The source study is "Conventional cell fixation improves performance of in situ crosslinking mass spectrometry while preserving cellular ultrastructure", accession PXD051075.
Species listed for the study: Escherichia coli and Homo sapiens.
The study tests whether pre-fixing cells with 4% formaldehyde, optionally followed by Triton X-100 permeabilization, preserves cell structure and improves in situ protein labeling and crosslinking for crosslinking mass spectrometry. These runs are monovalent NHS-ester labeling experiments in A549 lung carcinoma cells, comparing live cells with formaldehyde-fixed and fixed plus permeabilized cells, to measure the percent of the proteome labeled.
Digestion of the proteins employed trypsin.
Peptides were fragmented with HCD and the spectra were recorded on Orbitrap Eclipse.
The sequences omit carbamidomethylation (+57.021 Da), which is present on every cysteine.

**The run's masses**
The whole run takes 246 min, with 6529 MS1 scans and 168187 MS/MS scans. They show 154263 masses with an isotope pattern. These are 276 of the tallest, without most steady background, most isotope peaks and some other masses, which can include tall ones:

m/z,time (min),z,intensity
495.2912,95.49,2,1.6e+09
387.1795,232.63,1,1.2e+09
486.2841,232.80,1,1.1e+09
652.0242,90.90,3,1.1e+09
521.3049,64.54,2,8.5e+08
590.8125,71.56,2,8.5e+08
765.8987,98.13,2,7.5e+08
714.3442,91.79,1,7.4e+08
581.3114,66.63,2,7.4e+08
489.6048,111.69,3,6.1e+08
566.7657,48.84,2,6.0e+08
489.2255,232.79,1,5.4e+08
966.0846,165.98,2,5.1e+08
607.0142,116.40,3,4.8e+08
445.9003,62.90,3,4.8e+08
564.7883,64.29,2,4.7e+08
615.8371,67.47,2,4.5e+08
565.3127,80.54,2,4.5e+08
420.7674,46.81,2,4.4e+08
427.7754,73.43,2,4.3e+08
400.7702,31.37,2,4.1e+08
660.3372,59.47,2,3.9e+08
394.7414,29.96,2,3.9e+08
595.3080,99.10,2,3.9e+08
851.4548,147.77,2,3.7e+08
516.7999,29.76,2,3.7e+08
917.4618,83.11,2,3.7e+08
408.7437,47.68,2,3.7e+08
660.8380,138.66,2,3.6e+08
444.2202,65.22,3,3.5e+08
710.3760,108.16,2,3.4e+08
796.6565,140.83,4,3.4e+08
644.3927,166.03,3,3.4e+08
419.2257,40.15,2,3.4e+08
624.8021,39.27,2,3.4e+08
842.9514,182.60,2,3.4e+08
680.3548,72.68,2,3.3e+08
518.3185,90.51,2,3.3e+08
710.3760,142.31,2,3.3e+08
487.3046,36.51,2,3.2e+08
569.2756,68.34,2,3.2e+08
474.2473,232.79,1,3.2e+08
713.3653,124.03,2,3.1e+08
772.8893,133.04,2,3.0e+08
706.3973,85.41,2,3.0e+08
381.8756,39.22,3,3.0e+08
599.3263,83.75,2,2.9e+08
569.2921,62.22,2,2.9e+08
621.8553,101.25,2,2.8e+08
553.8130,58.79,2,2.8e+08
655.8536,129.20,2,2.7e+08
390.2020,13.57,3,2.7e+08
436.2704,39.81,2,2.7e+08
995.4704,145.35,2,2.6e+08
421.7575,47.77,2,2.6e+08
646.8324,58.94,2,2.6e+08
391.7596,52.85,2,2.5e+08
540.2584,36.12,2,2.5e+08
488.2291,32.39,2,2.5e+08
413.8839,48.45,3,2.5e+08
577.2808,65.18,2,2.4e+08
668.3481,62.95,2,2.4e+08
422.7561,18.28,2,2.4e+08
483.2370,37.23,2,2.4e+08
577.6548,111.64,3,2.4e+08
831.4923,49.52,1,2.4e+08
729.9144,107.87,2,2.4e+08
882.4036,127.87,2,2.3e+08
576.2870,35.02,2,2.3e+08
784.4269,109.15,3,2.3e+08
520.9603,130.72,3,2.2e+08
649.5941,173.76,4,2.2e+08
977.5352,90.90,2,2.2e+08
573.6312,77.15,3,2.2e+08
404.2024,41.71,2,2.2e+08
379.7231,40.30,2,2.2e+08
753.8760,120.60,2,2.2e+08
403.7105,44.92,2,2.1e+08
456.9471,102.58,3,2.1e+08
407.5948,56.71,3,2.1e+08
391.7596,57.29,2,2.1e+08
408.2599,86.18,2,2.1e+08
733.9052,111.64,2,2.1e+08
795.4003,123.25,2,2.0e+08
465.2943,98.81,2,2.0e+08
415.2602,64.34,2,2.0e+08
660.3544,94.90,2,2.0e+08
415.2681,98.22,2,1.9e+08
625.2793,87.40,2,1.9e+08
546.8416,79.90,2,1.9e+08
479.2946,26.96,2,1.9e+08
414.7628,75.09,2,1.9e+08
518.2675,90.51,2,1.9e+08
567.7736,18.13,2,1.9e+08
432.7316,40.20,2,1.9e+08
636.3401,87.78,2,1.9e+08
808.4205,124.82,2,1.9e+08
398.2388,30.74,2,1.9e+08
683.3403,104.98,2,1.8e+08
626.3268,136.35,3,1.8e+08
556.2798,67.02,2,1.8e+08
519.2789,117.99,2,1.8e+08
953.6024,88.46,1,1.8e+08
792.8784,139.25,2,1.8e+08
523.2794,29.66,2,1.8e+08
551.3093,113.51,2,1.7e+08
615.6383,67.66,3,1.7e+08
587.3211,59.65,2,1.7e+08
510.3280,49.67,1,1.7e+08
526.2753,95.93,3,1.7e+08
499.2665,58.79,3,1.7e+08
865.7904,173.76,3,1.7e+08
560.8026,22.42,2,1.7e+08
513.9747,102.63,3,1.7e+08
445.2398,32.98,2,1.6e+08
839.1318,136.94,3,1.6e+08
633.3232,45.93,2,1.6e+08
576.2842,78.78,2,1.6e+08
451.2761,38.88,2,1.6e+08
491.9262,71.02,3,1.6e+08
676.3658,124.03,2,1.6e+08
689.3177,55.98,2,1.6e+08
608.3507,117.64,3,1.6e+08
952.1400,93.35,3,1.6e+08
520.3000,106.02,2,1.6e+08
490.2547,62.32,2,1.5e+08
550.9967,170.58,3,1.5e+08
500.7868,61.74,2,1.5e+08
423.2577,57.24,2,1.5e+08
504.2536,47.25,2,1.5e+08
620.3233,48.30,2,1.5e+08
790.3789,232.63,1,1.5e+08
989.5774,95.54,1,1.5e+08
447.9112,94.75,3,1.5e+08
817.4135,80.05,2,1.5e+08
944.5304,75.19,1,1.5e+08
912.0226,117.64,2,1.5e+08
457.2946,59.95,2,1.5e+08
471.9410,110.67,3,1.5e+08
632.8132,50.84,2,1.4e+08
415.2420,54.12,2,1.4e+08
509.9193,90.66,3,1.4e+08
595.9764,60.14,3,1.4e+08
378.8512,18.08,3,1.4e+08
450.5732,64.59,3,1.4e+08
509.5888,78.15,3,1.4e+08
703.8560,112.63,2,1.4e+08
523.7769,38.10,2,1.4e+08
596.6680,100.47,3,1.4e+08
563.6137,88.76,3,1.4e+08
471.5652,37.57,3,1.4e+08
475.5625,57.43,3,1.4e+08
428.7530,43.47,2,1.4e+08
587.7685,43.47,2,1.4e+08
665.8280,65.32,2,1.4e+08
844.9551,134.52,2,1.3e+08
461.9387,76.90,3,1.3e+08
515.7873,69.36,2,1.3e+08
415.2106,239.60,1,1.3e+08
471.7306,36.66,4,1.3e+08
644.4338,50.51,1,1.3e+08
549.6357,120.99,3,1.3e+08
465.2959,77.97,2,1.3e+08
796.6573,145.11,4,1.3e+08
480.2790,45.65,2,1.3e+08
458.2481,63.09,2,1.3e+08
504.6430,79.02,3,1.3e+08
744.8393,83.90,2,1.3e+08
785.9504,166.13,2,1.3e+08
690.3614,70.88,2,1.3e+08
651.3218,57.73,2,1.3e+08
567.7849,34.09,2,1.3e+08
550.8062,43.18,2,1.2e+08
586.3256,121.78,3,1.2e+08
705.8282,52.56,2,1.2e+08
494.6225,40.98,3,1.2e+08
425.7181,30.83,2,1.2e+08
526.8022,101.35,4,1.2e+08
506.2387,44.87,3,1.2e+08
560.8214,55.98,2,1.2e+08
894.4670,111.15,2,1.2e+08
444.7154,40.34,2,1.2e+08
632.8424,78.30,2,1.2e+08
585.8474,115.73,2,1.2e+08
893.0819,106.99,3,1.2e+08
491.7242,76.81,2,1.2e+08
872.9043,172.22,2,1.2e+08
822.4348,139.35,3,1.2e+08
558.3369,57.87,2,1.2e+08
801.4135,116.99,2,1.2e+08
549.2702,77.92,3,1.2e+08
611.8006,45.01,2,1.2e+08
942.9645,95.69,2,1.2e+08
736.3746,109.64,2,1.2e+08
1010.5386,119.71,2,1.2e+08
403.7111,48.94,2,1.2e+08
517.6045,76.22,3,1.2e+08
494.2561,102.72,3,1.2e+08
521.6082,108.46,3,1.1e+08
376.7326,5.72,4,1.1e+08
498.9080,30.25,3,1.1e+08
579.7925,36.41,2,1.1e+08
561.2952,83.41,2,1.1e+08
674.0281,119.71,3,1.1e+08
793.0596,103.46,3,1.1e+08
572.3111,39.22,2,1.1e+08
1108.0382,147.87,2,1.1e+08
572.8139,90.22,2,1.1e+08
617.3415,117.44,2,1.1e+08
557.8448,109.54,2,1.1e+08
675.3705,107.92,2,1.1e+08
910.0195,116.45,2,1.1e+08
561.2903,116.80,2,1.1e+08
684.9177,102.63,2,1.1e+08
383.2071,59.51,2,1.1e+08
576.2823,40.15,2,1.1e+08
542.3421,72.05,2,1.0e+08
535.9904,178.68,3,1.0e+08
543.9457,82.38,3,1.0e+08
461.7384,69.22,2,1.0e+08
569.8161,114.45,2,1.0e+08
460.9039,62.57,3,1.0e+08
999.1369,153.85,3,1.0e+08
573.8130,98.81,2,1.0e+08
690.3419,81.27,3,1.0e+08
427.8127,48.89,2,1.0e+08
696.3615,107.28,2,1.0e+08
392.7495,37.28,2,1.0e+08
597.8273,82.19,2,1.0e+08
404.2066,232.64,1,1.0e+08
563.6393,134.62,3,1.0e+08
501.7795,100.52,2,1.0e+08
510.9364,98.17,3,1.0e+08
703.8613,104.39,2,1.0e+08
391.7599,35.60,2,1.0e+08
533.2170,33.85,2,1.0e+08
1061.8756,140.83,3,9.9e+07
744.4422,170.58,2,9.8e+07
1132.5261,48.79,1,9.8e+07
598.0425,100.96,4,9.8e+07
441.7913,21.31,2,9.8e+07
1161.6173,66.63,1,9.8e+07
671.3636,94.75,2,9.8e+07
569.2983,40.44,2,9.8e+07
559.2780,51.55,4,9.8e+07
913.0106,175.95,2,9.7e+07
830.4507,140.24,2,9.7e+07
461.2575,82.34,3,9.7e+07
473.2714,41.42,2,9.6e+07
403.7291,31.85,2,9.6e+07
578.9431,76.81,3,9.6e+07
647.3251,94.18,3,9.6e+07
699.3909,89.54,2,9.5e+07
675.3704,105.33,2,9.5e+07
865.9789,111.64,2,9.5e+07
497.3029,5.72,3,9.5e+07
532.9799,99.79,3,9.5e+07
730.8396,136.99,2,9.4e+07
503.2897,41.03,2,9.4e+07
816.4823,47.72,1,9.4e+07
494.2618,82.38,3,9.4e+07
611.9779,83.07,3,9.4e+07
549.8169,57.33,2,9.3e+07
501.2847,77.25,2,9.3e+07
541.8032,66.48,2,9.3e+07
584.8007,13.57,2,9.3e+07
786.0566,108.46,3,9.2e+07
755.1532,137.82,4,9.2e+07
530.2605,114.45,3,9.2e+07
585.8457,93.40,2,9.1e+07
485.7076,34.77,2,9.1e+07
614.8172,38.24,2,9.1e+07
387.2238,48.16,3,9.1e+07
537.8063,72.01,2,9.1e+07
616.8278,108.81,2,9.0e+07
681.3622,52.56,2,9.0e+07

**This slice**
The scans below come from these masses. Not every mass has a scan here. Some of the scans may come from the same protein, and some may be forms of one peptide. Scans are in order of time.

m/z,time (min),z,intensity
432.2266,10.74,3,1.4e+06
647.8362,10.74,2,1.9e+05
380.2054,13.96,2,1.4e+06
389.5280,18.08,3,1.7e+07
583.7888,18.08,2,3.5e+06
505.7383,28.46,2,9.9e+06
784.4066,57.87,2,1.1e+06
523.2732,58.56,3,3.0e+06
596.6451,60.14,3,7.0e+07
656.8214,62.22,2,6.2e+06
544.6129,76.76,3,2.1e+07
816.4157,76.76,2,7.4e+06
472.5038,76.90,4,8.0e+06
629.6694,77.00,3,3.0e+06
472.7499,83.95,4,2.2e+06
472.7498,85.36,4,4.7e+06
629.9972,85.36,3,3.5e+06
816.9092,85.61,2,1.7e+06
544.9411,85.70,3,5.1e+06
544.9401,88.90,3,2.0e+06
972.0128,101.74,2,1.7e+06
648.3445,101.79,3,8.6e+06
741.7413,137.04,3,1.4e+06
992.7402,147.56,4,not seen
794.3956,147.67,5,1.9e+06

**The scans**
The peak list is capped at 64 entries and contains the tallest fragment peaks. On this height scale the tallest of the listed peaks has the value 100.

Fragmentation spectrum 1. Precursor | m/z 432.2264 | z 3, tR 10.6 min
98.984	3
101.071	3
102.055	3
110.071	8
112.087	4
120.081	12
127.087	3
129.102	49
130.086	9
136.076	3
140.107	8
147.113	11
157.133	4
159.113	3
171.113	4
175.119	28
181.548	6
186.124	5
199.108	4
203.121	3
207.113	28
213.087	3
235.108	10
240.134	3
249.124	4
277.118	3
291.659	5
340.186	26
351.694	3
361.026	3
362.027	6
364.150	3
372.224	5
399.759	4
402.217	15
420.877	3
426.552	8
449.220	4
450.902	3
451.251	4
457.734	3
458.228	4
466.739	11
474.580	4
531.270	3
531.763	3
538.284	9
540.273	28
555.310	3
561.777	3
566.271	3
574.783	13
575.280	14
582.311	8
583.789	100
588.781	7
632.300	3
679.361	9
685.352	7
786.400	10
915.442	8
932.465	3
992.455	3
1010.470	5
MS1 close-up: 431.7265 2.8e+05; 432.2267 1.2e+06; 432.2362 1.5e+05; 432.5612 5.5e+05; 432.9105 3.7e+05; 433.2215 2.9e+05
Best hit: KSFETFSHRR
Match confidence: near certain, 99%
From: Aldehyde dehydrogenase, dimeric NADP-preferring (ALDH3A1, P30838)
Labelled peaks: 102.055 imm(E) | 110.071 imm(H) | 112.087 imm(R-NH3) | 120.081 imm(F) | 175.119 y1 | 199.108 b2-NH3 | 207.113 internal SF-CO | 235.108 internal SF | 249.124 internal TF | 277.118 internal FE | 351.694 y5 2+ | 364.150 internal SFE | 402.217 y6 2+ | 426.552 precursor-NH3 3+ | 451.251 y3-NH3 | 457.734 y7-H2O 2+ | 458.228 y7-NH3 2+ | 466.739 y7 2+ | 531.270 y8-H2O 2+ | 531.763 y8-NH3 2+ | 538.284 y4-NH3 | 540.273 y8 2+ | 555.310 y4 | 574.783 y9-H2O 2+ | 575.280 b5-H2O | 583.789 y9 2+ | 685.352 y5-NH3 | 786.400 y6-NH3 | 915.442 y7-NH3 | 932.465 y7

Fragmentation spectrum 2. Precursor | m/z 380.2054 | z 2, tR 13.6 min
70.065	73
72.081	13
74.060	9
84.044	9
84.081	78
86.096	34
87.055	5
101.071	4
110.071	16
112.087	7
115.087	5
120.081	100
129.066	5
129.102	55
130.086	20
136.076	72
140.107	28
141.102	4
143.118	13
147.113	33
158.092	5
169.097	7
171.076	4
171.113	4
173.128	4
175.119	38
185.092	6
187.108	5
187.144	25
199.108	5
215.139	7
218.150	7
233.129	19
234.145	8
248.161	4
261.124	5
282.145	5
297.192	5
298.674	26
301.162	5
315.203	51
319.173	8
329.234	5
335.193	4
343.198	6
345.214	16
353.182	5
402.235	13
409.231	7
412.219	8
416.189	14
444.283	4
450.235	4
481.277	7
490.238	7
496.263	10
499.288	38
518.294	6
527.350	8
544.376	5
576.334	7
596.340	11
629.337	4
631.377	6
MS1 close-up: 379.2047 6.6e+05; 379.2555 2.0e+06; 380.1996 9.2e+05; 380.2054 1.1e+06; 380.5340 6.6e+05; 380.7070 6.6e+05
Best hit: YPPSPAK
Match confidence: near certain, 99%
From: Aldehyde dehydrogenase, dimeric NADP-preferring (ALDH3A1, P30838)
Labelled peaks: 70.065 imm(P) | 84.081 imm(K-NH3) | 129.102 y1-H2O | 130.086 y1-NH3 | 136.076 imm(Y) | 147.113 y1 | 218.150 y2 | 233.129 a2 | 261.124 b2 | 282.145 internal PPS | 297.192 y3-H2O | 298.674 y6 2+ | 315.203 y3 | 353.182 internal PSPA | 402.235 y4 | 450.235 internal PPSPA | 481.277 y5-H2O | 499.288 y5 | 596.340 y6

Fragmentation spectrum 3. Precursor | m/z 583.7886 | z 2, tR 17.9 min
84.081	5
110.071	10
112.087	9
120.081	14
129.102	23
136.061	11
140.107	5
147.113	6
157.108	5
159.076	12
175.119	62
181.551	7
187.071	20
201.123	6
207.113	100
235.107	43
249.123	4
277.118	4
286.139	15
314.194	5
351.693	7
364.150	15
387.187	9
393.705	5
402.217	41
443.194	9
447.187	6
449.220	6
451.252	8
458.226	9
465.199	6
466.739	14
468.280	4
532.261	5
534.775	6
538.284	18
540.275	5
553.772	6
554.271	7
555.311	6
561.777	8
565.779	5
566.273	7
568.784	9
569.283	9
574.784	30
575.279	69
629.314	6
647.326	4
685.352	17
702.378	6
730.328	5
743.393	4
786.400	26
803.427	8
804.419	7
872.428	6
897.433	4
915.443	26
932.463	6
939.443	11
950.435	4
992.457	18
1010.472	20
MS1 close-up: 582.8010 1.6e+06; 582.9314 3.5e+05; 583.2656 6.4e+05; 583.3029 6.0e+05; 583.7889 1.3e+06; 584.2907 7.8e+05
Relative to scan 1, this peptide measures about 128.09 Da lighter. Recurring here: that scan's y1, y4, y5 2+, y6 2+, y7, y7 2+ and y8 2+.
Best hit: SFETFSHRR
Match confidence: near certain, 99%
From: Aldehyde dehydrogenase, dimeric NADP-preferring (ALDH3A1, P30838)
Labelled peaks: 110.071 imm(H) | 112.087 imm(R-NH3) | 120.081 imm(F) | 157.108 y1-H2O | 175.119 y1 | 207.113 a2 | 235.107 b2 | 249.123 internal TF | 277.118 internal FE | 314.194 y2-NH3 | 351.693 y5 2+ | 364.150 b3 | 393.705 y6-NH3 2+ | 402.217 y6 2+ | 447.187 b4-H2O | 451.252 y3-NH3 | 458.226 y7-NH3 2+ | 465.199 b4 | 466.739 y7 2+ | 468.280 y3 | 538.284 y4-NH3 | 540.275 y8 2+ | 555.311 y4 | 574.784 precursor-H2O 2+ | 575.279 precursor-NH3 2+ | 685.352 y5-NH3 | 702.378 y5 | 786.400 y6-NH3 | 803.427 y6 | 915.443 y7-NH3 | 932.463 y7 | 992.457 b8

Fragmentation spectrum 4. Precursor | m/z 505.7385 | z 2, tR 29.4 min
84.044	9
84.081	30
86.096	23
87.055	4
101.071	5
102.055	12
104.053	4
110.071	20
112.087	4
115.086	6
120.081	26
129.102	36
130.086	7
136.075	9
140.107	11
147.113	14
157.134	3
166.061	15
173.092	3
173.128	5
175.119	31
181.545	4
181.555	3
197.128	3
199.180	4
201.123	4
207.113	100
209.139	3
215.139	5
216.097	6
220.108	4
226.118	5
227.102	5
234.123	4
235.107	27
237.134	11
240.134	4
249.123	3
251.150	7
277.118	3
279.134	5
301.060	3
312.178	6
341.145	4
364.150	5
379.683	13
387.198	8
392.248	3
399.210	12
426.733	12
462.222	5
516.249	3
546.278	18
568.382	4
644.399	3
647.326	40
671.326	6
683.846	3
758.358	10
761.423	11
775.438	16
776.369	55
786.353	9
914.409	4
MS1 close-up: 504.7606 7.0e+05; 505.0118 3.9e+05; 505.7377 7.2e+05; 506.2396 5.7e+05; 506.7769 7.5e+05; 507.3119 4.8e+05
Compared with scan 3, this peptide measures about 156.10 Da lighter. The peaks in common include scan 3's b2, b3 and y1. Moved by the same mass: scan 3's y3 to 312.178 (y2 here), y4 to 399.210 (y3 here), y5 to 546.278 (y4 here), y6 to 647.326 (y5 here), y7 to 776.369 (y6 here).
Best hit: SFETFSHR
Match confidence: near certain, 99%
From: Aldehyde dehydrogenase, dimeric NADP-preferring (ALDH3A1, P30838)
Labelled peaks: 84.044 imm(E-H2O) | 102.055 imm(E) | 110.071 imm(H) | 112.087 imm(R-NH3) | 120.081 imm(F) | 175.119 y1 | 207.113 a2 | 235.107 b2 | 249.123 internal TF | 277.118 internal FE | 312.178 y2 | 364.150 b3 | 379.683 y6-H2O 2+ | 399.210 y3 | 462.222 y7 2+ | 546.278 y4 | 647.326 y5 | 758.358 y6-H2O | 776.369 y6

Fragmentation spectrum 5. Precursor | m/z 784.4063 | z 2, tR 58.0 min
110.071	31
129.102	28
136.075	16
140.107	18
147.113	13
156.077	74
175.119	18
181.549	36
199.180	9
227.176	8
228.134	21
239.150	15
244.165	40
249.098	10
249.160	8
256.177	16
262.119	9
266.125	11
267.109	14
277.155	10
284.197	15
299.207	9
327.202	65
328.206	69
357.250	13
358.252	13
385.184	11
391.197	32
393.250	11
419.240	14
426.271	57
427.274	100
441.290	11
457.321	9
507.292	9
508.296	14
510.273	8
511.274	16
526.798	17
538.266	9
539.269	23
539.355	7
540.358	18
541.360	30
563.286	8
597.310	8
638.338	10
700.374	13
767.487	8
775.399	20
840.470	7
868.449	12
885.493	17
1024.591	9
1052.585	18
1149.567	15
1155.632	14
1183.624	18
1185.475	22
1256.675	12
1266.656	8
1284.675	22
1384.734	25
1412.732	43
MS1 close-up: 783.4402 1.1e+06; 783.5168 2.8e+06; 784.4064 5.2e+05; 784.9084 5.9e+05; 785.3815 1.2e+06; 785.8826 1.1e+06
Best hit: VRYPPSPAK[Propionyl]MTQH
Match confidence: very likely, 90%
From: Aldehyde dehydrogenase, dimeric NADP-preferring (ALDH3A1, P30838)
Labelled peaks: 110.071 imm(H) | 136.075 imm(Y) | 156.077 y1 | 239.150 b2-NH3 | 256.177 b2 | 266.125 y2-H2O | 267.109 y2-NH3 | 385.184 y3 | 419.240 b3 | 526.798 b9 2+ | 700.374 b6 | 775.399 precursor-H2O 2+ | 1024.591 a9 | 1052.585 b9 | 1149.567 y10 | 1155.632 a10 | 1183.624 b10 | 1256.675 a11 | 1266.656 b11-H2O | 1284.675 b11 | 1384.734 a12 | 1412.732 b12

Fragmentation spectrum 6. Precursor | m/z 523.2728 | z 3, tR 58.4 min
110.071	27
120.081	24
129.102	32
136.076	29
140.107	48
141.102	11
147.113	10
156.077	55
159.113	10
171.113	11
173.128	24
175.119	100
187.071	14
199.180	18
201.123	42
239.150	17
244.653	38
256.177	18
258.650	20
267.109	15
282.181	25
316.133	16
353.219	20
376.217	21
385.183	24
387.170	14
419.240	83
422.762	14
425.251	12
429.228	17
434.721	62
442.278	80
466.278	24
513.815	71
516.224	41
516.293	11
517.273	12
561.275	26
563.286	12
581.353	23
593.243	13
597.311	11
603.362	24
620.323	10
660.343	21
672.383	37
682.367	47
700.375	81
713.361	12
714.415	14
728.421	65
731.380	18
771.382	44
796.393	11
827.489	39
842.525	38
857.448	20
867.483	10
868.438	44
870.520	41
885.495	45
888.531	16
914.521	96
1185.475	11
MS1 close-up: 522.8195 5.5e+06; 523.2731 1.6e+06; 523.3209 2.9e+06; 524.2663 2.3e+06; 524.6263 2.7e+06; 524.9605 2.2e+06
Same neutral mass as scan 5, at another charge and at about the same time. The peaks in common include that scan's b2, b3, b6, y1 and y3.
Best hit: VRYPPSPAK[Propionyl]MTQH
Match confidence: very likely, 90%
From: Aldehyde dehydrogenase, dimeric NADP-preferring (ALDH3A1, P30838)
Labelled peaks: 110.071 imm(H) | 120.081 b2-NH3 2+ | 136.076 imm(Y) | 156.077 y1 | 239.150 b2-NH3 | 256.177 b2 | 258.650 b4 2+ | 267.109 y2-NH3 | 353.219 internal PAK[Propionyl] | 385.183 y3 | 419.240 b3 | 434.721 y7 2+ | 516.224 y4 | 516.293 b4 | 517.273 precursor-H2O 3+ | 672.383 a6 | 682.367 b6-H2O | 700.375 b6 | 713.361 internal PAK[Propionyl]MTQ | 771.382 y6 | 868.438 y7

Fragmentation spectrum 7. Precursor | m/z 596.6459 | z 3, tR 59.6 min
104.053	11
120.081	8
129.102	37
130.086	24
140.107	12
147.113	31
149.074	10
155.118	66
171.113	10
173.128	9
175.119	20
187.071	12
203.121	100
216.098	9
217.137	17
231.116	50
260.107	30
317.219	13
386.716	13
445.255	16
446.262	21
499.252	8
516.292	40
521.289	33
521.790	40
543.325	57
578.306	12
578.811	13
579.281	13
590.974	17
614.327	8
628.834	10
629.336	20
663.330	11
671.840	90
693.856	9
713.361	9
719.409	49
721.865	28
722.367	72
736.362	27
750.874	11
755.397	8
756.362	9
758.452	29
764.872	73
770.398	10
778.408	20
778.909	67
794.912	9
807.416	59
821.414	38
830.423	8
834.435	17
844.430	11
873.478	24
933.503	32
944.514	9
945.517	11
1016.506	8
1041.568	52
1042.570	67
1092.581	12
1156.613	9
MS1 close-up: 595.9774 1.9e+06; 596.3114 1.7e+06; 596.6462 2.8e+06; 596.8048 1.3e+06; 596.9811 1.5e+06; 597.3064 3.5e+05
Best hit: RSCLVRPLMNDEGLK
Match confidence: very likely, 90%
From: Aldehyde dehydrogenase, dimeric NADP-preferring (ALDH3A1, P30838)
Labelled peaks: 104.053 imm(M) | 129.102 y1-H2O | 130.086 y1-NH3 | 147.113 y1 | 317.219 y3 | 386.716 b6 2+ | 446.262 y4 | 590.974 precursor-NH3 3+ | 614.327 b10 2+ | 663.330 b11-NH3 2+ | 671.840 b11 2+ | 736.362 b12 2+ | 755.397 b6-NH3 | 756.362 b13-NH3 2+ | 764.872 b13 2+ | 807.416 y14-H2O 2+ | 821.414 b14 2+ | 1016.506 y9
Likely interfering peptide: VMLGETNPADSKPGTIR, 3+, precursor 595.98. Ions: 175.119 y1 | 231.116 b2 | 543.325 y5 | 758.452 y7 | 873.478 y8 | 944.514 y9 | 1041.568 y10

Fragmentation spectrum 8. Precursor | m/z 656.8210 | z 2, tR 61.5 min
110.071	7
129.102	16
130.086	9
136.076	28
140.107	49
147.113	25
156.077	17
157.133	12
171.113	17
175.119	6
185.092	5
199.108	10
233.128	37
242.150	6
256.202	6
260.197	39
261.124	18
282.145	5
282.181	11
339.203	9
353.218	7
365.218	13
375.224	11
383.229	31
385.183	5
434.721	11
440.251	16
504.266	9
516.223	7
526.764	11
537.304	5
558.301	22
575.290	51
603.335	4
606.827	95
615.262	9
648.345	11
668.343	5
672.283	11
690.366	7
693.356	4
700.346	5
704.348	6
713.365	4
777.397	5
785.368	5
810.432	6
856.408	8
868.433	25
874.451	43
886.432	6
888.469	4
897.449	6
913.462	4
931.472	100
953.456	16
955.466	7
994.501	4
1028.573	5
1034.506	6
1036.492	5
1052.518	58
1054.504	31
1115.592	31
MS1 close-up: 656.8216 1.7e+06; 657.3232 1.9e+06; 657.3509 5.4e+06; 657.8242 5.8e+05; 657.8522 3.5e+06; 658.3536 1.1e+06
Compared with scan 6, the neutral mass is about 255.17 Da lighter. Shared peaks include scan 6's y1, y3, y4, y7 and y7 2+. Moved by the same mass: scan 6's b4 to 261.124 (b2 here).
Best hit: YPPSPAK[Propionyl]MTQH
Match confidence: very likely, 90%
From: Aldehyde dehydrogenase, dimeric NADP-preferring (ALDH3A1, P30838)
Labelled peaks: 110.071 imm(H) | 136.076 imm(Y) | 156.077 y1 | 233.128 a2 | 261.124 b2 | 282.145 internal PPS | 353.218 internal PAK[Propionyl] | 385.183 y3 | 434.721 y7 2+ | 440.251 internal SPAK[Propionyl] | 516.223 y4 | 526.764 y9 2+ | 537.304 internal PSPAK[Propionyl] | 575.290 y10 2+ | 668.343 internal PSPAK[Propionyl]M | 700.346 y5 | 713.365 internal PAK[Propionyl]MTQ | 868.433 y7 | 955.466 y8 | 1034.506 y9-H2O | 1052.518 y9

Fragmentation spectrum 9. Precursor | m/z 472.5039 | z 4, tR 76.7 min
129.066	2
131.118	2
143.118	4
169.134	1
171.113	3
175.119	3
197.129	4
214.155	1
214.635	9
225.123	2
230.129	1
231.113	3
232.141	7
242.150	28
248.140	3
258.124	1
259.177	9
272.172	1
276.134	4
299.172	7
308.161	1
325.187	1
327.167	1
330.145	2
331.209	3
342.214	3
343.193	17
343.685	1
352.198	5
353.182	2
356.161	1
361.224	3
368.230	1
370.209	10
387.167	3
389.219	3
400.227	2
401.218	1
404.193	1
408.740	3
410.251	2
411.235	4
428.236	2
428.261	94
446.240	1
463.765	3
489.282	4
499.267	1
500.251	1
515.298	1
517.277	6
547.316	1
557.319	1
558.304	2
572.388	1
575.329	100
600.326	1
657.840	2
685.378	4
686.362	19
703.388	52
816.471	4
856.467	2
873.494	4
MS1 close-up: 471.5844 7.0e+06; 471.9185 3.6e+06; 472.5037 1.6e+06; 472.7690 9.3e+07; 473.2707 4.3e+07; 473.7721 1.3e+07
Best hit: SCLVRPLMNDEGLKVR
Match confidence: very likely, 90%
From: Aldehyde dehydrogenase, dimeric NADP-preferring (ALDH3A1, P30838)
Labelled peaks: 175.119 y1 | 342.214 y6-H2O 2+ | 547.316 y14 3+ | 572.388 y5

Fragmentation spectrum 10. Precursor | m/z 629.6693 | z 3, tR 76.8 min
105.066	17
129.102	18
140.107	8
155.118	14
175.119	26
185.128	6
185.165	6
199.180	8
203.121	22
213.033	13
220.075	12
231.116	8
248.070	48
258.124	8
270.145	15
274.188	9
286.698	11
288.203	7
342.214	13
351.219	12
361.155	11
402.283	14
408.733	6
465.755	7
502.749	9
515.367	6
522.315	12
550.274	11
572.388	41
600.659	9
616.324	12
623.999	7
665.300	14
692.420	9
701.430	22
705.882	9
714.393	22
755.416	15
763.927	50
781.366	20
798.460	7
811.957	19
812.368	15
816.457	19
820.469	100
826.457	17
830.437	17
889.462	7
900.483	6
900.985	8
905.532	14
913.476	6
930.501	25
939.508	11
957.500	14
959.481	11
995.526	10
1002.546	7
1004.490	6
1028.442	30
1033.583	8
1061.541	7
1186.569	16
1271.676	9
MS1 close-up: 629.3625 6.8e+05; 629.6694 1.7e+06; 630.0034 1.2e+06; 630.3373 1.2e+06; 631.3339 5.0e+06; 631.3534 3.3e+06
Best hit: SCLVRPLMNDEGLKVR
Match confidence: near certain, 99%
From: Aldehyde dehydrogenase, dimeric NADP-preferring (ALDH3A1, P30838)
Labelled peaks: 175.119 y1 | 220.075 a2 | 248.070 b2 | 274.188 y2 | 286.698 y5 2+ | 342.214 y6-H2O 2+ | 351.219 y6 2+ | 361.155 b3 | 402.283 y3 | 408.733 y7 2+ | 465.755 y8 2+ | 515.367 y4 | 572.388 y5 | 600.659 y15 3+ | 616.324 b5 | 623.999 precursor-NH3 3+ | 701.430 y6 | 705.882 y12-NH3 2+ | 714.393 y12 2+ | 755.416 y13-NH3 2+ | 763.927 y13 2+ | 811.957 y14-NH3 2+ | 816.457 y7 | 820.469 y14 2+ | 826.457 b7 | 900.483 y15 2+ | 900.985 y15 2+ M+1 | 913.476 y8-NH3 | 930.501 y8 | 957.500 b8 | 1061.541 y9 | 1186.569 b10 | 1271.676 y11

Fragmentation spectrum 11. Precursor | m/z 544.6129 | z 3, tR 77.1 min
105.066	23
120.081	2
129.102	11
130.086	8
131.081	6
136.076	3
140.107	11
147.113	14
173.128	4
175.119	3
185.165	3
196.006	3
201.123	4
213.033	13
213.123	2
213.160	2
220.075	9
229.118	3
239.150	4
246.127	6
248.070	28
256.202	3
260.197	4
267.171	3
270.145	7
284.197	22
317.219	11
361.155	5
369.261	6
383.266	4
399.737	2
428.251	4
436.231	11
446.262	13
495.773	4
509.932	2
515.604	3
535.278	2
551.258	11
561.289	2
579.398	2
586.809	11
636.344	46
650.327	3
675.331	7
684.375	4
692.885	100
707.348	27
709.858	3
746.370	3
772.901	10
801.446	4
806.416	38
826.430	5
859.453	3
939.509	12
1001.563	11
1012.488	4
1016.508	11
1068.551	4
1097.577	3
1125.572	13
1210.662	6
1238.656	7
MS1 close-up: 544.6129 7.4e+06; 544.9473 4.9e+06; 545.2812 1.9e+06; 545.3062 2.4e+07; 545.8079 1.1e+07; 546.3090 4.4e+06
Compared with scan 7, the neutral mass is about 156.10 Da lighter. Recurring here: scan 7's y1, y3, y4 and y9.
Best hit: SCLVRPLMNDEGLK
Match confidence: near certain, 99%
From: Aldehyde dehydrogenase, dimeric NADP-preferring (ALDH3A1, P30838)
Labelled peaks: 129.102 y1-H2O | 130.086 y1-NH3 | 147.113 y1 | 185.165 internal LV-CO | 213.160 internal LV | 220.075 a2 | 248.070 b2 | 260.197 y2 | 317.219 y3 | 361.155 b3 | 369.261 internal LVR | 428.251 y4-H2O | 446.262 y4 | 515.604 y13 3+ | 561.289 y5 | 586.809 y10 2+ | 636.344 y11 2+ | 675.331 y6 | 684.375 y12-NH3 2+ | 692.885 y12 2+ | 772.901 y13 2+ | 1016.508 y9

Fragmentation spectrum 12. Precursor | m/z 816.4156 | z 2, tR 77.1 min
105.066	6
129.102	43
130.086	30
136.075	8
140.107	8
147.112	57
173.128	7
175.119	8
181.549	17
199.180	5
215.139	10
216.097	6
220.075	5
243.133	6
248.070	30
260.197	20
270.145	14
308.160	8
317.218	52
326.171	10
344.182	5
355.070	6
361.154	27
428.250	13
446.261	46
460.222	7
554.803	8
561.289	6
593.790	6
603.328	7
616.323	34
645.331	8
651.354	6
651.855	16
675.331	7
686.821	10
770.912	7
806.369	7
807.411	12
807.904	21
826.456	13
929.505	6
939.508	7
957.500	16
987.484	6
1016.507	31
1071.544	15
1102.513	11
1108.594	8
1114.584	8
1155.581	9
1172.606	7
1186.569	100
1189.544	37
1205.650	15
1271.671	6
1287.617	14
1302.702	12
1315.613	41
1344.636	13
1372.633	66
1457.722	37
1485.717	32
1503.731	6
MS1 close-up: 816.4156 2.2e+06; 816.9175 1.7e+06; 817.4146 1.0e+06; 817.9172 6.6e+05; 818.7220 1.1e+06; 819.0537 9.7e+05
The same neutral mass as scan 11, in a different charge state and at about the same time. The peaks in common include that scan's b3, y1, y2, y3, y4, y5, y6 and y9.
Best hit: SCLVRPLMNDEGLK
Match confidence: near certain, 99%
From: Aldehyde dehydrogenase, dimeric NADP-preferring (ALDH3A1, P30838)
Labelled peaks: 129.102 y1-H2O | 130.086 y1-NH3 | 147.112 y1 | 220.075 a2 | 248.070 b2 | 260.197 y2 | 317.218 y3 | 361.154 b3 | 428.250 y4-H2O | 446.261 y4 | 460.222 b4 | 561.289 y5 | 593.790 b10 2+ | 616.323 b5 | 675.331 y6 | 686.821 b12 2+ | 806.369 y7 | 807.411 precursor-H2O 2+ | 807.904 precursor-NH3 2+ | 826.456 b7 | 929.505 a8 | 957.500 b8 | 1016.507 y9 | 1071.544 b9 | 1155.581 y10-NH3 | 1172.606 y10 | 1186.569 b10 | 1271.671 y11 | 1287.617 a11 | 1315.613 b11 | 1344.636 a12 | 1372.633 b12 | 1457.722 a13 | 1485.717 b13

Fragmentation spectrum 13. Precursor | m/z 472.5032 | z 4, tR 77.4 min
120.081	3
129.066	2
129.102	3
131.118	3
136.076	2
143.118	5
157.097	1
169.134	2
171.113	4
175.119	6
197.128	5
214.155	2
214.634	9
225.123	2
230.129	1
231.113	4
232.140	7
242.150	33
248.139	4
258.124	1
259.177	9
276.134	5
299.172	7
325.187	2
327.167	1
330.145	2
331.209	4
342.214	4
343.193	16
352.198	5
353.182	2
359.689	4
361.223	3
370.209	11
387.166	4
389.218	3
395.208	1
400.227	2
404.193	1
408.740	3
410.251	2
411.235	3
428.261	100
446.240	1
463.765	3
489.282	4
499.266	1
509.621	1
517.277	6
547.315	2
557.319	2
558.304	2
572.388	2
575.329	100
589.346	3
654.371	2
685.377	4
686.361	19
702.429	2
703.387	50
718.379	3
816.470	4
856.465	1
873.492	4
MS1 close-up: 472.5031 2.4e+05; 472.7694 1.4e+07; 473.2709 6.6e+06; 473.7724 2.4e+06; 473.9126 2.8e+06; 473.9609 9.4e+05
Same precursor as scan 9. Recurring here: scan 9's y1, y5 and y14 3+.
Best hit: SCLVRPLMNDEGLKVR
Match confidence: very likely, 90%
From: Aldehyde dehydrogenase, dimeric NADP-preferring (ALDH3A1, P30838)
Labelled peaks: 175.119 y1 | 342.214 y6-H2O 2+ | 509.621 y13 3+ | 547.315 y14 3+ | 572.388 y5

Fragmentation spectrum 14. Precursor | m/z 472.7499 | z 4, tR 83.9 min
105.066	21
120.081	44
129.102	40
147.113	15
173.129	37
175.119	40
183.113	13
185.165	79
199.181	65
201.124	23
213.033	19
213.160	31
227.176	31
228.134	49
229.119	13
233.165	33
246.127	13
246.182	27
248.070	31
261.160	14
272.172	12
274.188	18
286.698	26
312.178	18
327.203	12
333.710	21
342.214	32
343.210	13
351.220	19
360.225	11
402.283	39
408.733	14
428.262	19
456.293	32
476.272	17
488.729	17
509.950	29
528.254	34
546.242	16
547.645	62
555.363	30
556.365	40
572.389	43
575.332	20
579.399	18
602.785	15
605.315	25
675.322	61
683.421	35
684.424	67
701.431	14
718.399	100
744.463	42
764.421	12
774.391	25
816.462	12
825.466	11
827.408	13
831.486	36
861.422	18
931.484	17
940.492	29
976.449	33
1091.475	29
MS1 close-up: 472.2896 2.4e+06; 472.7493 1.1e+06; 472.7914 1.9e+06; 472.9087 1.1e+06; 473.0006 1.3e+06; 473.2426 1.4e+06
Against scan 9, the neutral mass is about 0.98 Da heavier. Shared peaks include scan 9's y1 and y5. Shifted by that mass, divided by the ion's charge: scan 9's y14 3+ to 547.645.
Best hit: SCLVRPLMN[Deamidated]DEGLKVR
Match confidence: near certain, 98%
From: Aldehyde dehydrogenase, dimeric NADP-preferring (ALDH3A1, P30838)
Labelled peaks: 175.119 y1 | 248.070 b2 | 274.188 y2 | 286.698 y5 2+ | 342.214 y6-H2O 2+ | 351.220 y6 2+ | 402.283 y3 | 408.733 y7 2+ | 509.950 y13 3+ | 528.254 b9-NH3 2+ | 547.645 y14 3+ | 555.363 y5-NH3 | 572.389 y5 | 683.421 y6-H2O | 701.431 y6 | 764.421 y13 2+ | 816.462 y7 | 931.484 y8

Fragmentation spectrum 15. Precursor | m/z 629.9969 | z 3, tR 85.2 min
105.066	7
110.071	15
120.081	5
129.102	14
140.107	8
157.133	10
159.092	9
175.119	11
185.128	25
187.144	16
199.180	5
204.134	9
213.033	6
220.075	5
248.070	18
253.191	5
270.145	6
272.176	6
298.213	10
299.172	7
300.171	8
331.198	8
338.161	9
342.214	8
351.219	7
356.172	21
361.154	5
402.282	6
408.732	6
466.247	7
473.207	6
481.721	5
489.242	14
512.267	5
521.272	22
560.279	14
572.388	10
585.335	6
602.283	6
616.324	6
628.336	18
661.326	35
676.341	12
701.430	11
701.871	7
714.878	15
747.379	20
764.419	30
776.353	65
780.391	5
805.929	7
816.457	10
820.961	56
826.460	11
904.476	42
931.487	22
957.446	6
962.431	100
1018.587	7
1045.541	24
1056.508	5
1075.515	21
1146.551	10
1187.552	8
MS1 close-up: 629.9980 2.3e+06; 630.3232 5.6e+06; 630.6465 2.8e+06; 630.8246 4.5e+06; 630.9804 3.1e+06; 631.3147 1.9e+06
Same neutral mass as scan 14, at another charge. The peaks in common include that scan's y3, y5, y6, y6 2+, y7, y7 2+, y8 and y13 2+.
Best hit: SCLVRPLMN[Deamidated]DEGLKVR
Match confidence: near certain, 99%
From: Aldehyde dehydrogenase, dimeric NADP-preferring (ALDH3A1, P30838)
Labelled peaks: 175.119 y1 | 220.075 a2 | 248.070 b2 | 342.214 y6-H2O 2+ | 351.219 y6 2+ | 361.154 b3 | 402.282 y3 | 408.732 y7 2+ | 466.247 y8 2+ | 572.388 y5 | 616.324 b5 | 701.430 y6 | 714.878 y12 2+ | 764.419 y13 2+ | 816.457 y7 | 820.961 y14 2+ | 826.460 b7 | 931.487 y8 | 1187.552 b10

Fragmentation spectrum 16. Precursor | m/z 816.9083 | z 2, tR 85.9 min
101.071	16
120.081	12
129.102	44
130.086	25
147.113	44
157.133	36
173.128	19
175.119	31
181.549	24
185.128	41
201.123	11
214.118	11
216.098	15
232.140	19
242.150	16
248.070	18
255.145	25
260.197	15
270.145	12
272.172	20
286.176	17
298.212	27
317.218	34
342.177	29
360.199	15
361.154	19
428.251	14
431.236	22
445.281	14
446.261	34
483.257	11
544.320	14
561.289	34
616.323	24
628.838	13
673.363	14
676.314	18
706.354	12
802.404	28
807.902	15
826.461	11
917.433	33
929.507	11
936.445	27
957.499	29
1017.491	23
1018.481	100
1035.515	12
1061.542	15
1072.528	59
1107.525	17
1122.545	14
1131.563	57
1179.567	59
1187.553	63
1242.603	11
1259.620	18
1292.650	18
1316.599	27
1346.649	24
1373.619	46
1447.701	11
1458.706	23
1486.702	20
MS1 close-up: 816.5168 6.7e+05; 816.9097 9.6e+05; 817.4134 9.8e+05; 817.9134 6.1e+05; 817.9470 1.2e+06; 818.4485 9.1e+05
Compared with scan 11, the neutral mass is about 0.99 Da heavier. Recurring here: that scan's b2, b3, y1, y2, y3, y4 and y5. Shifted by that mass: that scan's y6 to 676.314, y9 to 1017.491.
Best hit: SCLVRPLMN[Deamidated]DEGLK
Match confidence: near certain, 99%
From: Aldehyde dehydrogenase, dimeric NADP-preferring (ALDH3A1, P30838)
Labelled peaks: 129.102 y1-H2O | 130.086 y1-NH3 | 147.113 y1 | 248.070 b2 | 260.197 y2 | 317.218 y3 | 361.154 b3 | 428.251 y4-H2O | 446.261 y4 | 561.289 y5 | 616.323 b5 | 676.314 y6 | 807.902 precursor-H2O 2+ | 826.461 b7 | 929.507 a8 | 957.499 b8 | 1017.491 y9 | 1072.528 b9 | 1187.553 b10 | 1316.599 b11 | 1373.619 b12 | 1458.706 a13 | 1486.702 b13

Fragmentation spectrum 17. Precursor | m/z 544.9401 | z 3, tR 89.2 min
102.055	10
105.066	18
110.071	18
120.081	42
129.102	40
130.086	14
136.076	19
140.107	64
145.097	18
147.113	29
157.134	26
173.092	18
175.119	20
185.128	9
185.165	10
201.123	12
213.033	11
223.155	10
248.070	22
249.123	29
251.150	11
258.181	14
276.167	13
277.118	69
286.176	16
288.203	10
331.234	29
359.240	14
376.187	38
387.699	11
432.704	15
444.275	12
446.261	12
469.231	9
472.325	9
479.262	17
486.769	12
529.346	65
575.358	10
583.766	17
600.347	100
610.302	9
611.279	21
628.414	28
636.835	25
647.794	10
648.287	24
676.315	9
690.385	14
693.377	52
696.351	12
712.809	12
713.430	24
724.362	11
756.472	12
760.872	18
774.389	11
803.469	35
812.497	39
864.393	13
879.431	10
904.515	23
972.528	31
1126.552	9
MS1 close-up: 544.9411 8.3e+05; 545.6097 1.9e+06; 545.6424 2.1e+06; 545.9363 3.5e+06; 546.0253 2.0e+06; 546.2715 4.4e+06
Same neutral mass as scan 16, at another charge, but 3 min later. Shared peaks include that scan's b2, y1, y4 and y6.
Best hit: SCLVRPLMN[Deamidated]DEGLK
Match confidence: likely, 75%
Other possibilities: other - long shot, 25%
From: Aldehyde dehydrogenase, dimeric NADP-preferring (ALDH3A1, P30838), if the peptide is right
Labelled peaks: 102.055 imm(E) | 129.102 y1-H2O | 130.086 y1-NH3 | 147.113 y1 | 248.070 b2 | 446.261 y4 | 636.835 y11 2+ | 676.315 y6 | 693.377 y12 2+ | 696.351 b6-NH3

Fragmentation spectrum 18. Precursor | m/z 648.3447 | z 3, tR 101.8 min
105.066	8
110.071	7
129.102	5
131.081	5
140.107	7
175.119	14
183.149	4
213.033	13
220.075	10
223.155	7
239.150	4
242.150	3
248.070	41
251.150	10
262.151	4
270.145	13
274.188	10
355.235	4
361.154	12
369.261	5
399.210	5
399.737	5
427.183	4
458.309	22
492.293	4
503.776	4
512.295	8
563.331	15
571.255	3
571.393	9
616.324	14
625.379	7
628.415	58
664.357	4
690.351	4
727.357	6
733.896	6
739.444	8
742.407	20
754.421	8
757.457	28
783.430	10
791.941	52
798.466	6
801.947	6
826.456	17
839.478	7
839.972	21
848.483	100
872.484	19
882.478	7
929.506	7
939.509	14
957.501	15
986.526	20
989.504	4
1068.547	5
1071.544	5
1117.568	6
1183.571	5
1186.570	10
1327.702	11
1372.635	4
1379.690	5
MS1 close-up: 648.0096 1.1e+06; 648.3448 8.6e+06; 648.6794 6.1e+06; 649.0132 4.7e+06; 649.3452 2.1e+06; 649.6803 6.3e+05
Compared with scan 10, this peptide measures about 56.03 Da heavier. The peaks in common include that scan's b2, b3, b5, b7, b8, b10, y1 and y2. Shifted by that mass: scan 10's y3 to 458.309, y4 to 571.393, y5 to 628.415, y6 to 757.457, y7 to 872.484.
Best hit: SCLVRPLMNDEGLK[Propionyl]VR
Match confidence: very likely, 90%
From: Aldehyde dehydrogenase, dimeric NADP-preferring (ALDH3A1, P30838)
Labelled peaks: 175.119 y1 | 220.075 a2 | 248.070 b2 | 274.188 y2 | 355.235 internal GLK[Propionyl] | 361.154 b3 | 369.261 internal LVR | 458.309 y3 | 571.255 internal PLMND | 571.393 y4 | 616.324 b5 | 628.415 y5 | 664.357 y11 2+ | 733.896 y12-NH3 2+ | 739.444 y6-H2O | 742.407 y12 2+ | 757.457 y6 | 783.430 y13-NH3 2+ | 791.941 y13 2+ | 798.466 a7 | 826.456 b7 | 839.478 y14-H2O 2+ | 839.972 y14-NH3 2+ | 848.483 y14 2+ | 872.484 y7 | 929.506 a8 | 957.501 b8 | 986.526 y8 | 1071.544 b9 | 1117.568 y9 | 1186.570 b10 | 1327.702 y11 | 1372.635 b12

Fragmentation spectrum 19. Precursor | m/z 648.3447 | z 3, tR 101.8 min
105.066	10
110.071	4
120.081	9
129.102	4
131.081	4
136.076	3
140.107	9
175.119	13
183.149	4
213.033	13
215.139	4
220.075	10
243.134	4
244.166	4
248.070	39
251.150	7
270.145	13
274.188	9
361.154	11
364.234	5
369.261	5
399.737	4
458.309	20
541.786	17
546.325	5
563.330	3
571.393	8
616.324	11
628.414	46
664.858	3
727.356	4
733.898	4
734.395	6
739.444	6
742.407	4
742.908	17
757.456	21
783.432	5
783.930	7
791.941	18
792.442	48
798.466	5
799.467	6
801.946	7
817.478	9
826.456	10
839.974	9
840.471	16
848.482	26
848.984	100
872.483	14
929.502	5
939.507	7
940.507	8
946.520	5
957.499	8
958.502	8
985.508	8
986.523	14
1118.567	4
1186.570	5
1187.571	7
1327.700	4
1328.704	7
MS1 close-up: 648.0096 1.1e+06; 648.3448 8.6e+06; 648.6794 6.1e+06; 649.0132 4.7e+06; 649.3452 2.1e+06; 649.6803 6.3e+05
The same precursor as scan 18 and at about the same time. The peaks in common include that scan's y5, y6, y7, y8, y11, y12 2+, y13 2+ and y14 2+.
Best hit: SCLVRPLMNDEGLK[Propionyl]VR
Match confidence: very likely, 90%
From: Aldehyde dehydrogenase, dimeric NADP-preferring (ALDH3A1, P30838)
Labelled peaks: 175.119 y1 | 220.075 a2 | 248.070 b2 | 274.188 y2 | 361.154 b3 | 369.261 internal LVR | 458.309 y3 | 571.393 y4 | 616.324 b5 | 628.414 y5 | 733.898 y12-NH3 2+ | 734.395 y12-NH3 2+ M+1 | 739.444 y6-H2O | 742.407 y12 2+ | 757.456 y6 | 783.432 y13-NH3 2+ | 783.930 y13-NH3 2+ M+1 | 791.941 y13 2+ | 798.466 a7 | 826.456 b7 | 839.974 y14-NH3 2+ | 840.471 y14-NH3 2+ M+1 | 848.482 y14 2+ | 872.483 y7 | 929.502 a8 | 957.499 b8 | 958.502 b8 M+1 | 986.523 y8 | 1186.570 b10 | 1187.571 b10 M+1 | 1327.700 y11

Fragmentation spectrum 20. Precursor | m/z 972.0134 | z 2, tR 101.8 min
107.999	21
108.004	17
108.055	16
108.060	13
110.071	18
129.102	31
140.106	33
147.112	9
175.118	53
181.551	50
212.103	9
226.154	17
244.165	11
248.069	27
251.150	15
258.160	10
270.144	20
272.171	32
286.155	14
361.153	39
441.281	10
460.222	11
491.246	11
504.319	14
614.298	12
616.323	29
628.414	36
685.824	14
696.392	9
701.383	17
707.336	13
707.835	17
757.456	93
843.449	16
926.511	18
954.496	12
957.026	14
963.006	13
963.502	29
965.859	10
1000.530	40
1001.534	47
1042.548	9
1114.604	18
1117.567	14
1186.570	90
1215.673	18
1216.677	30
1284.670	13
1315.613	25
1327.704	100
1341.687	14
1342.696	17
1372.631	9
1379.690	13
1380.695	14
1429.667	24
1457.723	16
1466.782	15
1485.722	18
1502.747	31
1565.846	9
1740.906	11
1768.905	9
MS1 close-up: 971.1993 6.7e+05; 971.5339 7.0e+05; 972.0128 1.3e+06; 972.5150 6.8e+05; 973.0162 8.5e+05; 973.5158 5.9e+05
Same neutral mass as scan 18, at another charge and at about the same time. Shared peaks include that scan's b5, b10, b12, y1, y5, y6, y9 and y11.
Best hit: SCLVRPLMNDEGLK[Propionyl]VR
Match confidence: very likely, 90%
From: Aldehyde dehydrogenase, dimeric NADP-preferring (ALDH3A1, P30838)
Labelled peaks: 175.118 y1 | 248.069 b2 | 361.153 b3 | 441.281 y3-NH3 | 460.222 b4 | 616.323 b5 | 628.414 y5 | 757.456 y6 | 963.006 precursor-H2O 2+ | 963.502 precursor-NH3 2+ | 1117.567 y9 | 1186.570 b10 | 1315.613 b11 | 1327.704 y11 | 1372.631 b12 | 1457.723 a13 | 1466.782 y12-NH3 | 1485.722 b13 | 1565.846 y13-NH3 | 1740.906 a15 | 1768.905 b15

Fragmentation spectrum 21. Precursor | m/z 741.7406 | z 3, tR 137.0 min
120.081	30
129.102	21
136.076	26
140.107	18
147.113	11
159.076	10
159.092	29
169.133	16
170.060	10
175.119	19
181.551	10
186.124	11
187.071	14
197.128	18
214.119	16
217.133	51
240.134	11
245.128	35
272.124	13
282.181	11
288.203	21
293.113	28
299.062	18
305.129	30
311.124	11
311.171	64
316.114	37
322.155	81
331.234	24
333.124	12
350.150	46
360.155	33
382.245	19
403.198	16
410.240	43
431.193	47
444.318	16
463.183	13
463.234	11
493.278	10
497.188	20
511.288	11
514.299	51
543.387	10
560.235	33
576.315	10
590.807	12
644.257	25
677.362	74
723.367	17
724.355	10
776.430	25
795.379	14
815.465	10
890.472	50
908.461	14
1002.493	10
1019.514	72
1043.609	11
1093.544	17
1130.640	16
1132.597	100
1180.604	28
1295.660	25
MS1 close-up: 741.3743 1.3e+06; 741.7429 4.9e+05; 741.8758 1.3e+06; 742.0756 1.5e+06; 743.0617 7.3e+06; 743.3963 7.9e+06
Best hit: EKPLALYMFSSNDK[Propionyl]VIK[Propionyl]K
Match confidence: toss-up, 40%
Other possibilities: other - toss-up, 60%
From: Aldehyde dehydrogenase, dimeric NADP-preferring (ALDH3A1, P30838), if the peptide is right
Labelled peaks: 120.081 imm(F) | 129.102 y1-H2O | 136.076 imm(Y) | 147.113 y1 | 240.134 b2-H2O | 331.234 y2 | 444.318 y3 | 543.387 y4 | 590.807 b10 2+ | 815.465 b7 | 1043.609 y8 | 1130.640 y9 | 1180.604 b10

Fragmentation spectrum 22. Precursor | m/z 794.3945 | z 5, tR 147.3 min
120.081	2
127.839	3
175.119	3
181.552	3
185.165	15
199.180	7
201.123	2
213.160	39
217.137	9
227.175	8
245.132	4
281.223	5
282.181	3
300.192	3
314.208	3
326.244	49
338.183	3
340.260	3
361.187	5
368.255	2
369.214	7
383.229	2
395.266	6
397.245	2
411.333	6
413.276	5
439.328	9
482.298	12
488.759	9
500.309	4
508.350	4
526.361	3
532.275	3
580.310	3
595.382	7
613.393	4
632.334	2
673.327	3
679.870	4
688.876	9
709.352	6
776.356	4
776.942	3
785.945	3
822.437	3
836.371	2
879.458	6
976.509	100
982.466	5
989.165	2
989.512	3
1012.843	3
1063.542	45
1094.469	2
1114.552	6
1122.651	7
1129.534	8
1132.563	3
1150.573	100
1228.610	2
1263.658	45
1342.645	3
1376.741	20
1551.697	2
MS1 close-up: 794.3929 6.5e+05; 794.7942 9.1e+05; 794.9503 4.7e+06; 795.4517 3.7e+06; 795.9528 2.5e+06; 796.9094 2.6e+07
Best hit: MIAETSSGGVAANDVIVHITLHSLPFGGVGNSGMGSYHGK
Match confidence: toss-up, 60%
Other possibilities: other - toss-up, 40%
From: Aldehyde dehydrogenase, dimeric NADP-preferring (ALDH3A1, P30838), if the peptide is right
Labelled peaks: 120.081 imm(F) | 217.137 a2 | 245.132 b2 | 776.356 y16 2+ | 836.371 y8 | 1094.469 y11 | 1551.697 y16
Likely interfering peptide: VLLLSSPGLEELYR, 2+, precursor 794.95. Ions: 175.119 y1 | 213.160 b2 | 326.244 b3 | 338.183 y2 | 439.328 b4 | 526.361 b5 | 580.310 y4 | 613.393 b6 | 709.352 y5 | 822.437 y6 | 879.458 y7 | 976.509 y8 | 1063.542 y9 | 1150.573 y10 | 1263.658 y11 | 1376.741 y12

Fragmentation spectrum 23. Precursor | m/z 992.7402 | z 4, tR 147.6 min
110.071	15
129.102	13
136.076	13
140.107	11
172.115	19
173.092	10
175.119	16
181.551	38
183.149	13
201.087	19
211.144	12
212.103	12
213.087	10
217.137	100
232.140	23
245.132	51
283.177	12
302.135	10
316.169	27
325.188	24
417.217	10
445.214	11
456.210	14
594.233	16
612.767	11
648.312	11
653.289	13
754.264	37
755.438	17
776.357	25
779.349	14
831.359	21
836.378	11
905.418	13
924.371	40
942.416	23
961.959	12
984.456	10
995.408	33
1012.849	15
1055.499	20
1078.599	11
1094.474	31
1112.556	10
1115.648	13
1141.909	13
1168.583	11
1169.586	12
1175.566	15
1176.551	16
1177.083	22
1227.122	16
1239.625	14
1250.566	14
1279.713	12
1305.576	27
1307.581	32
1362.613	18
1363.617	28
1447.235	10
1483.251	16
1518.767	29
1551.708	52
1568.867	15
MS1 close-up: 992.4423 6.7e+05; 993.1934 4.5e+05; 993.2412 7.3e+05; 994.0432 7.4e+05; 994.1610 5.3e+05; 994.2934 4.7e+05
Best hit: MIAETSSGGVAANDVIVHITLHSLPFGGVGNSGMGSYHGK
Match confidence: very likely, 90%
From: Aldehyde dehydrogenase, dimeric NADP-preferring (ALDH3A1, P30838)
Labelled peaks: 110.071 imm(H) | 129.102 y1-H2O | 136.076 imm(Y) | 217.137 a2 | 245.132 b2 | 302.135 internal AET | 316.169 b3 | 417.217 a4 | 445.214 b4 | 648.312 y6 | 776.357 y16 2+ | 779.349 y7 | 836.378 y8 | 1094.474 y11 | 1112.556 y34 3+ | 1168.583 y23-NH3 2+ | 1177.083 y23 2+ | 1250.566 y13 | 1307.581 y14 | 1447.235 y28 2+ | 1551.708 y16

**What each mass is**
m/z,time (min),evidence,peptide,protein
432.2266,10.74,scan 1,KSFETFSHRR,ALDH3A1
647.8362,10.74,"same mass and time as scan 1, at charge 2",KSFETFSHRR,ALDH3A1
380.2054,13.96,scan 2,YPPSPAK,ALDH3A1
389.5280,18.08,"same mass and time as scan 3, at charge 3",SFETFSHRR,ALDH3A1
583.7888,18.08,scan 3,SFETFSHRR,ALDH3A1
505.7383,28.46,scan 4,SFETFSHR,ALDH3A1
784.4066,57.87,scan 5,VRYPPSPAK[Propionyl]MTQH,ALDH3A1
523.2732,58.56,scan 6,VRYPPSPAK[Propionyl]MTQH,ALDH3A1
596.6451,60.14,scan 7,RSCLVRPLMNDEGLK,ALDH3A1
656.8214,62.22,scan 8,YPPSPAK[Propionyl]MTQH,ALDH3A1
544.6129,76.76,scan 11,SCLVRPLMNDEGLK,ALDH3A1
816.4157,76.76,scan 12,SCLVRPLMNDEGLK,ALDH3A1
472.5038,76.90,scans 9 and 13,SCLVRPLMNDEGLKVR,ALDH3A1
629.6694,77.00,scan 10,SCLVRPLMNDEGLKVR,ALDH3A1
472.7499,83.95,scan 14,SCLVRPLMN[Deamidated]DEGLKVR,ALDH3A1
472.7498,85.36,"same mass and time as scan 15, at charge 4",SCLVRPLMN[Deamidated]DEGLKVR,ALDH3A1
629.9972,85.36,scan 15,SCLVRPLMN[Deamidated]DEGLKVR,ALDH3A1
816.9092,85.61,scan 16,SCLVRPLMN[Deamidated]DEGLK,ALDH3A1
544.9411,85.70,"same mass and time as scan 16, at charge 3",SCLVRPLMN[Deamidated]DEGLK,ALDH3A1
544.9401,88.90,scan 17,SCLVRPLMN[Deamidated]DEGLK (uncertain),"ALDH3A1, if the peptide is right"
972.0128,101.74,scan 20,SCLVRPLMNDEGLK[Propionyl]VR,ALDH3A1
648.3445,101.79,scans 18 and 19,SCLVRPLMNDEGLK[Propionyl]VR,ALDH3A1
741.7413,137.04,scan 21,EKPLALYMFSSNDK[Propionyl]VIK[Propionyl]K (only a guess),"ALDH3A1, if the peptide is right"
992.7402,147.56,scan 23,MIAETSSGGVAANDVIVHITLHSLPFGGVGNSGMGSYHGK,ALDH3A1
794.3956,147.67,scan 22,MIAETSSGGVAANDVIVHITLHSLPFGGVGNSGMGSYHGK (uncertain),"ALDH3A1, if the peptide is right"

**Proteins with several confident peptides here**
- Scans 1, 2, 3, 4, 5, 6, 7, 8, 9, 10, 11, 12, 13, 14, 15, 16, 18, 19, 20 and 23: 10 peptides of Aldehyde dehydrogenase, dimeric NADP-preferring (ALDH3A1, P30838). These scans cover residues 377-453 of its 453 residues. Scans 17, 21 and 22 may belong here too.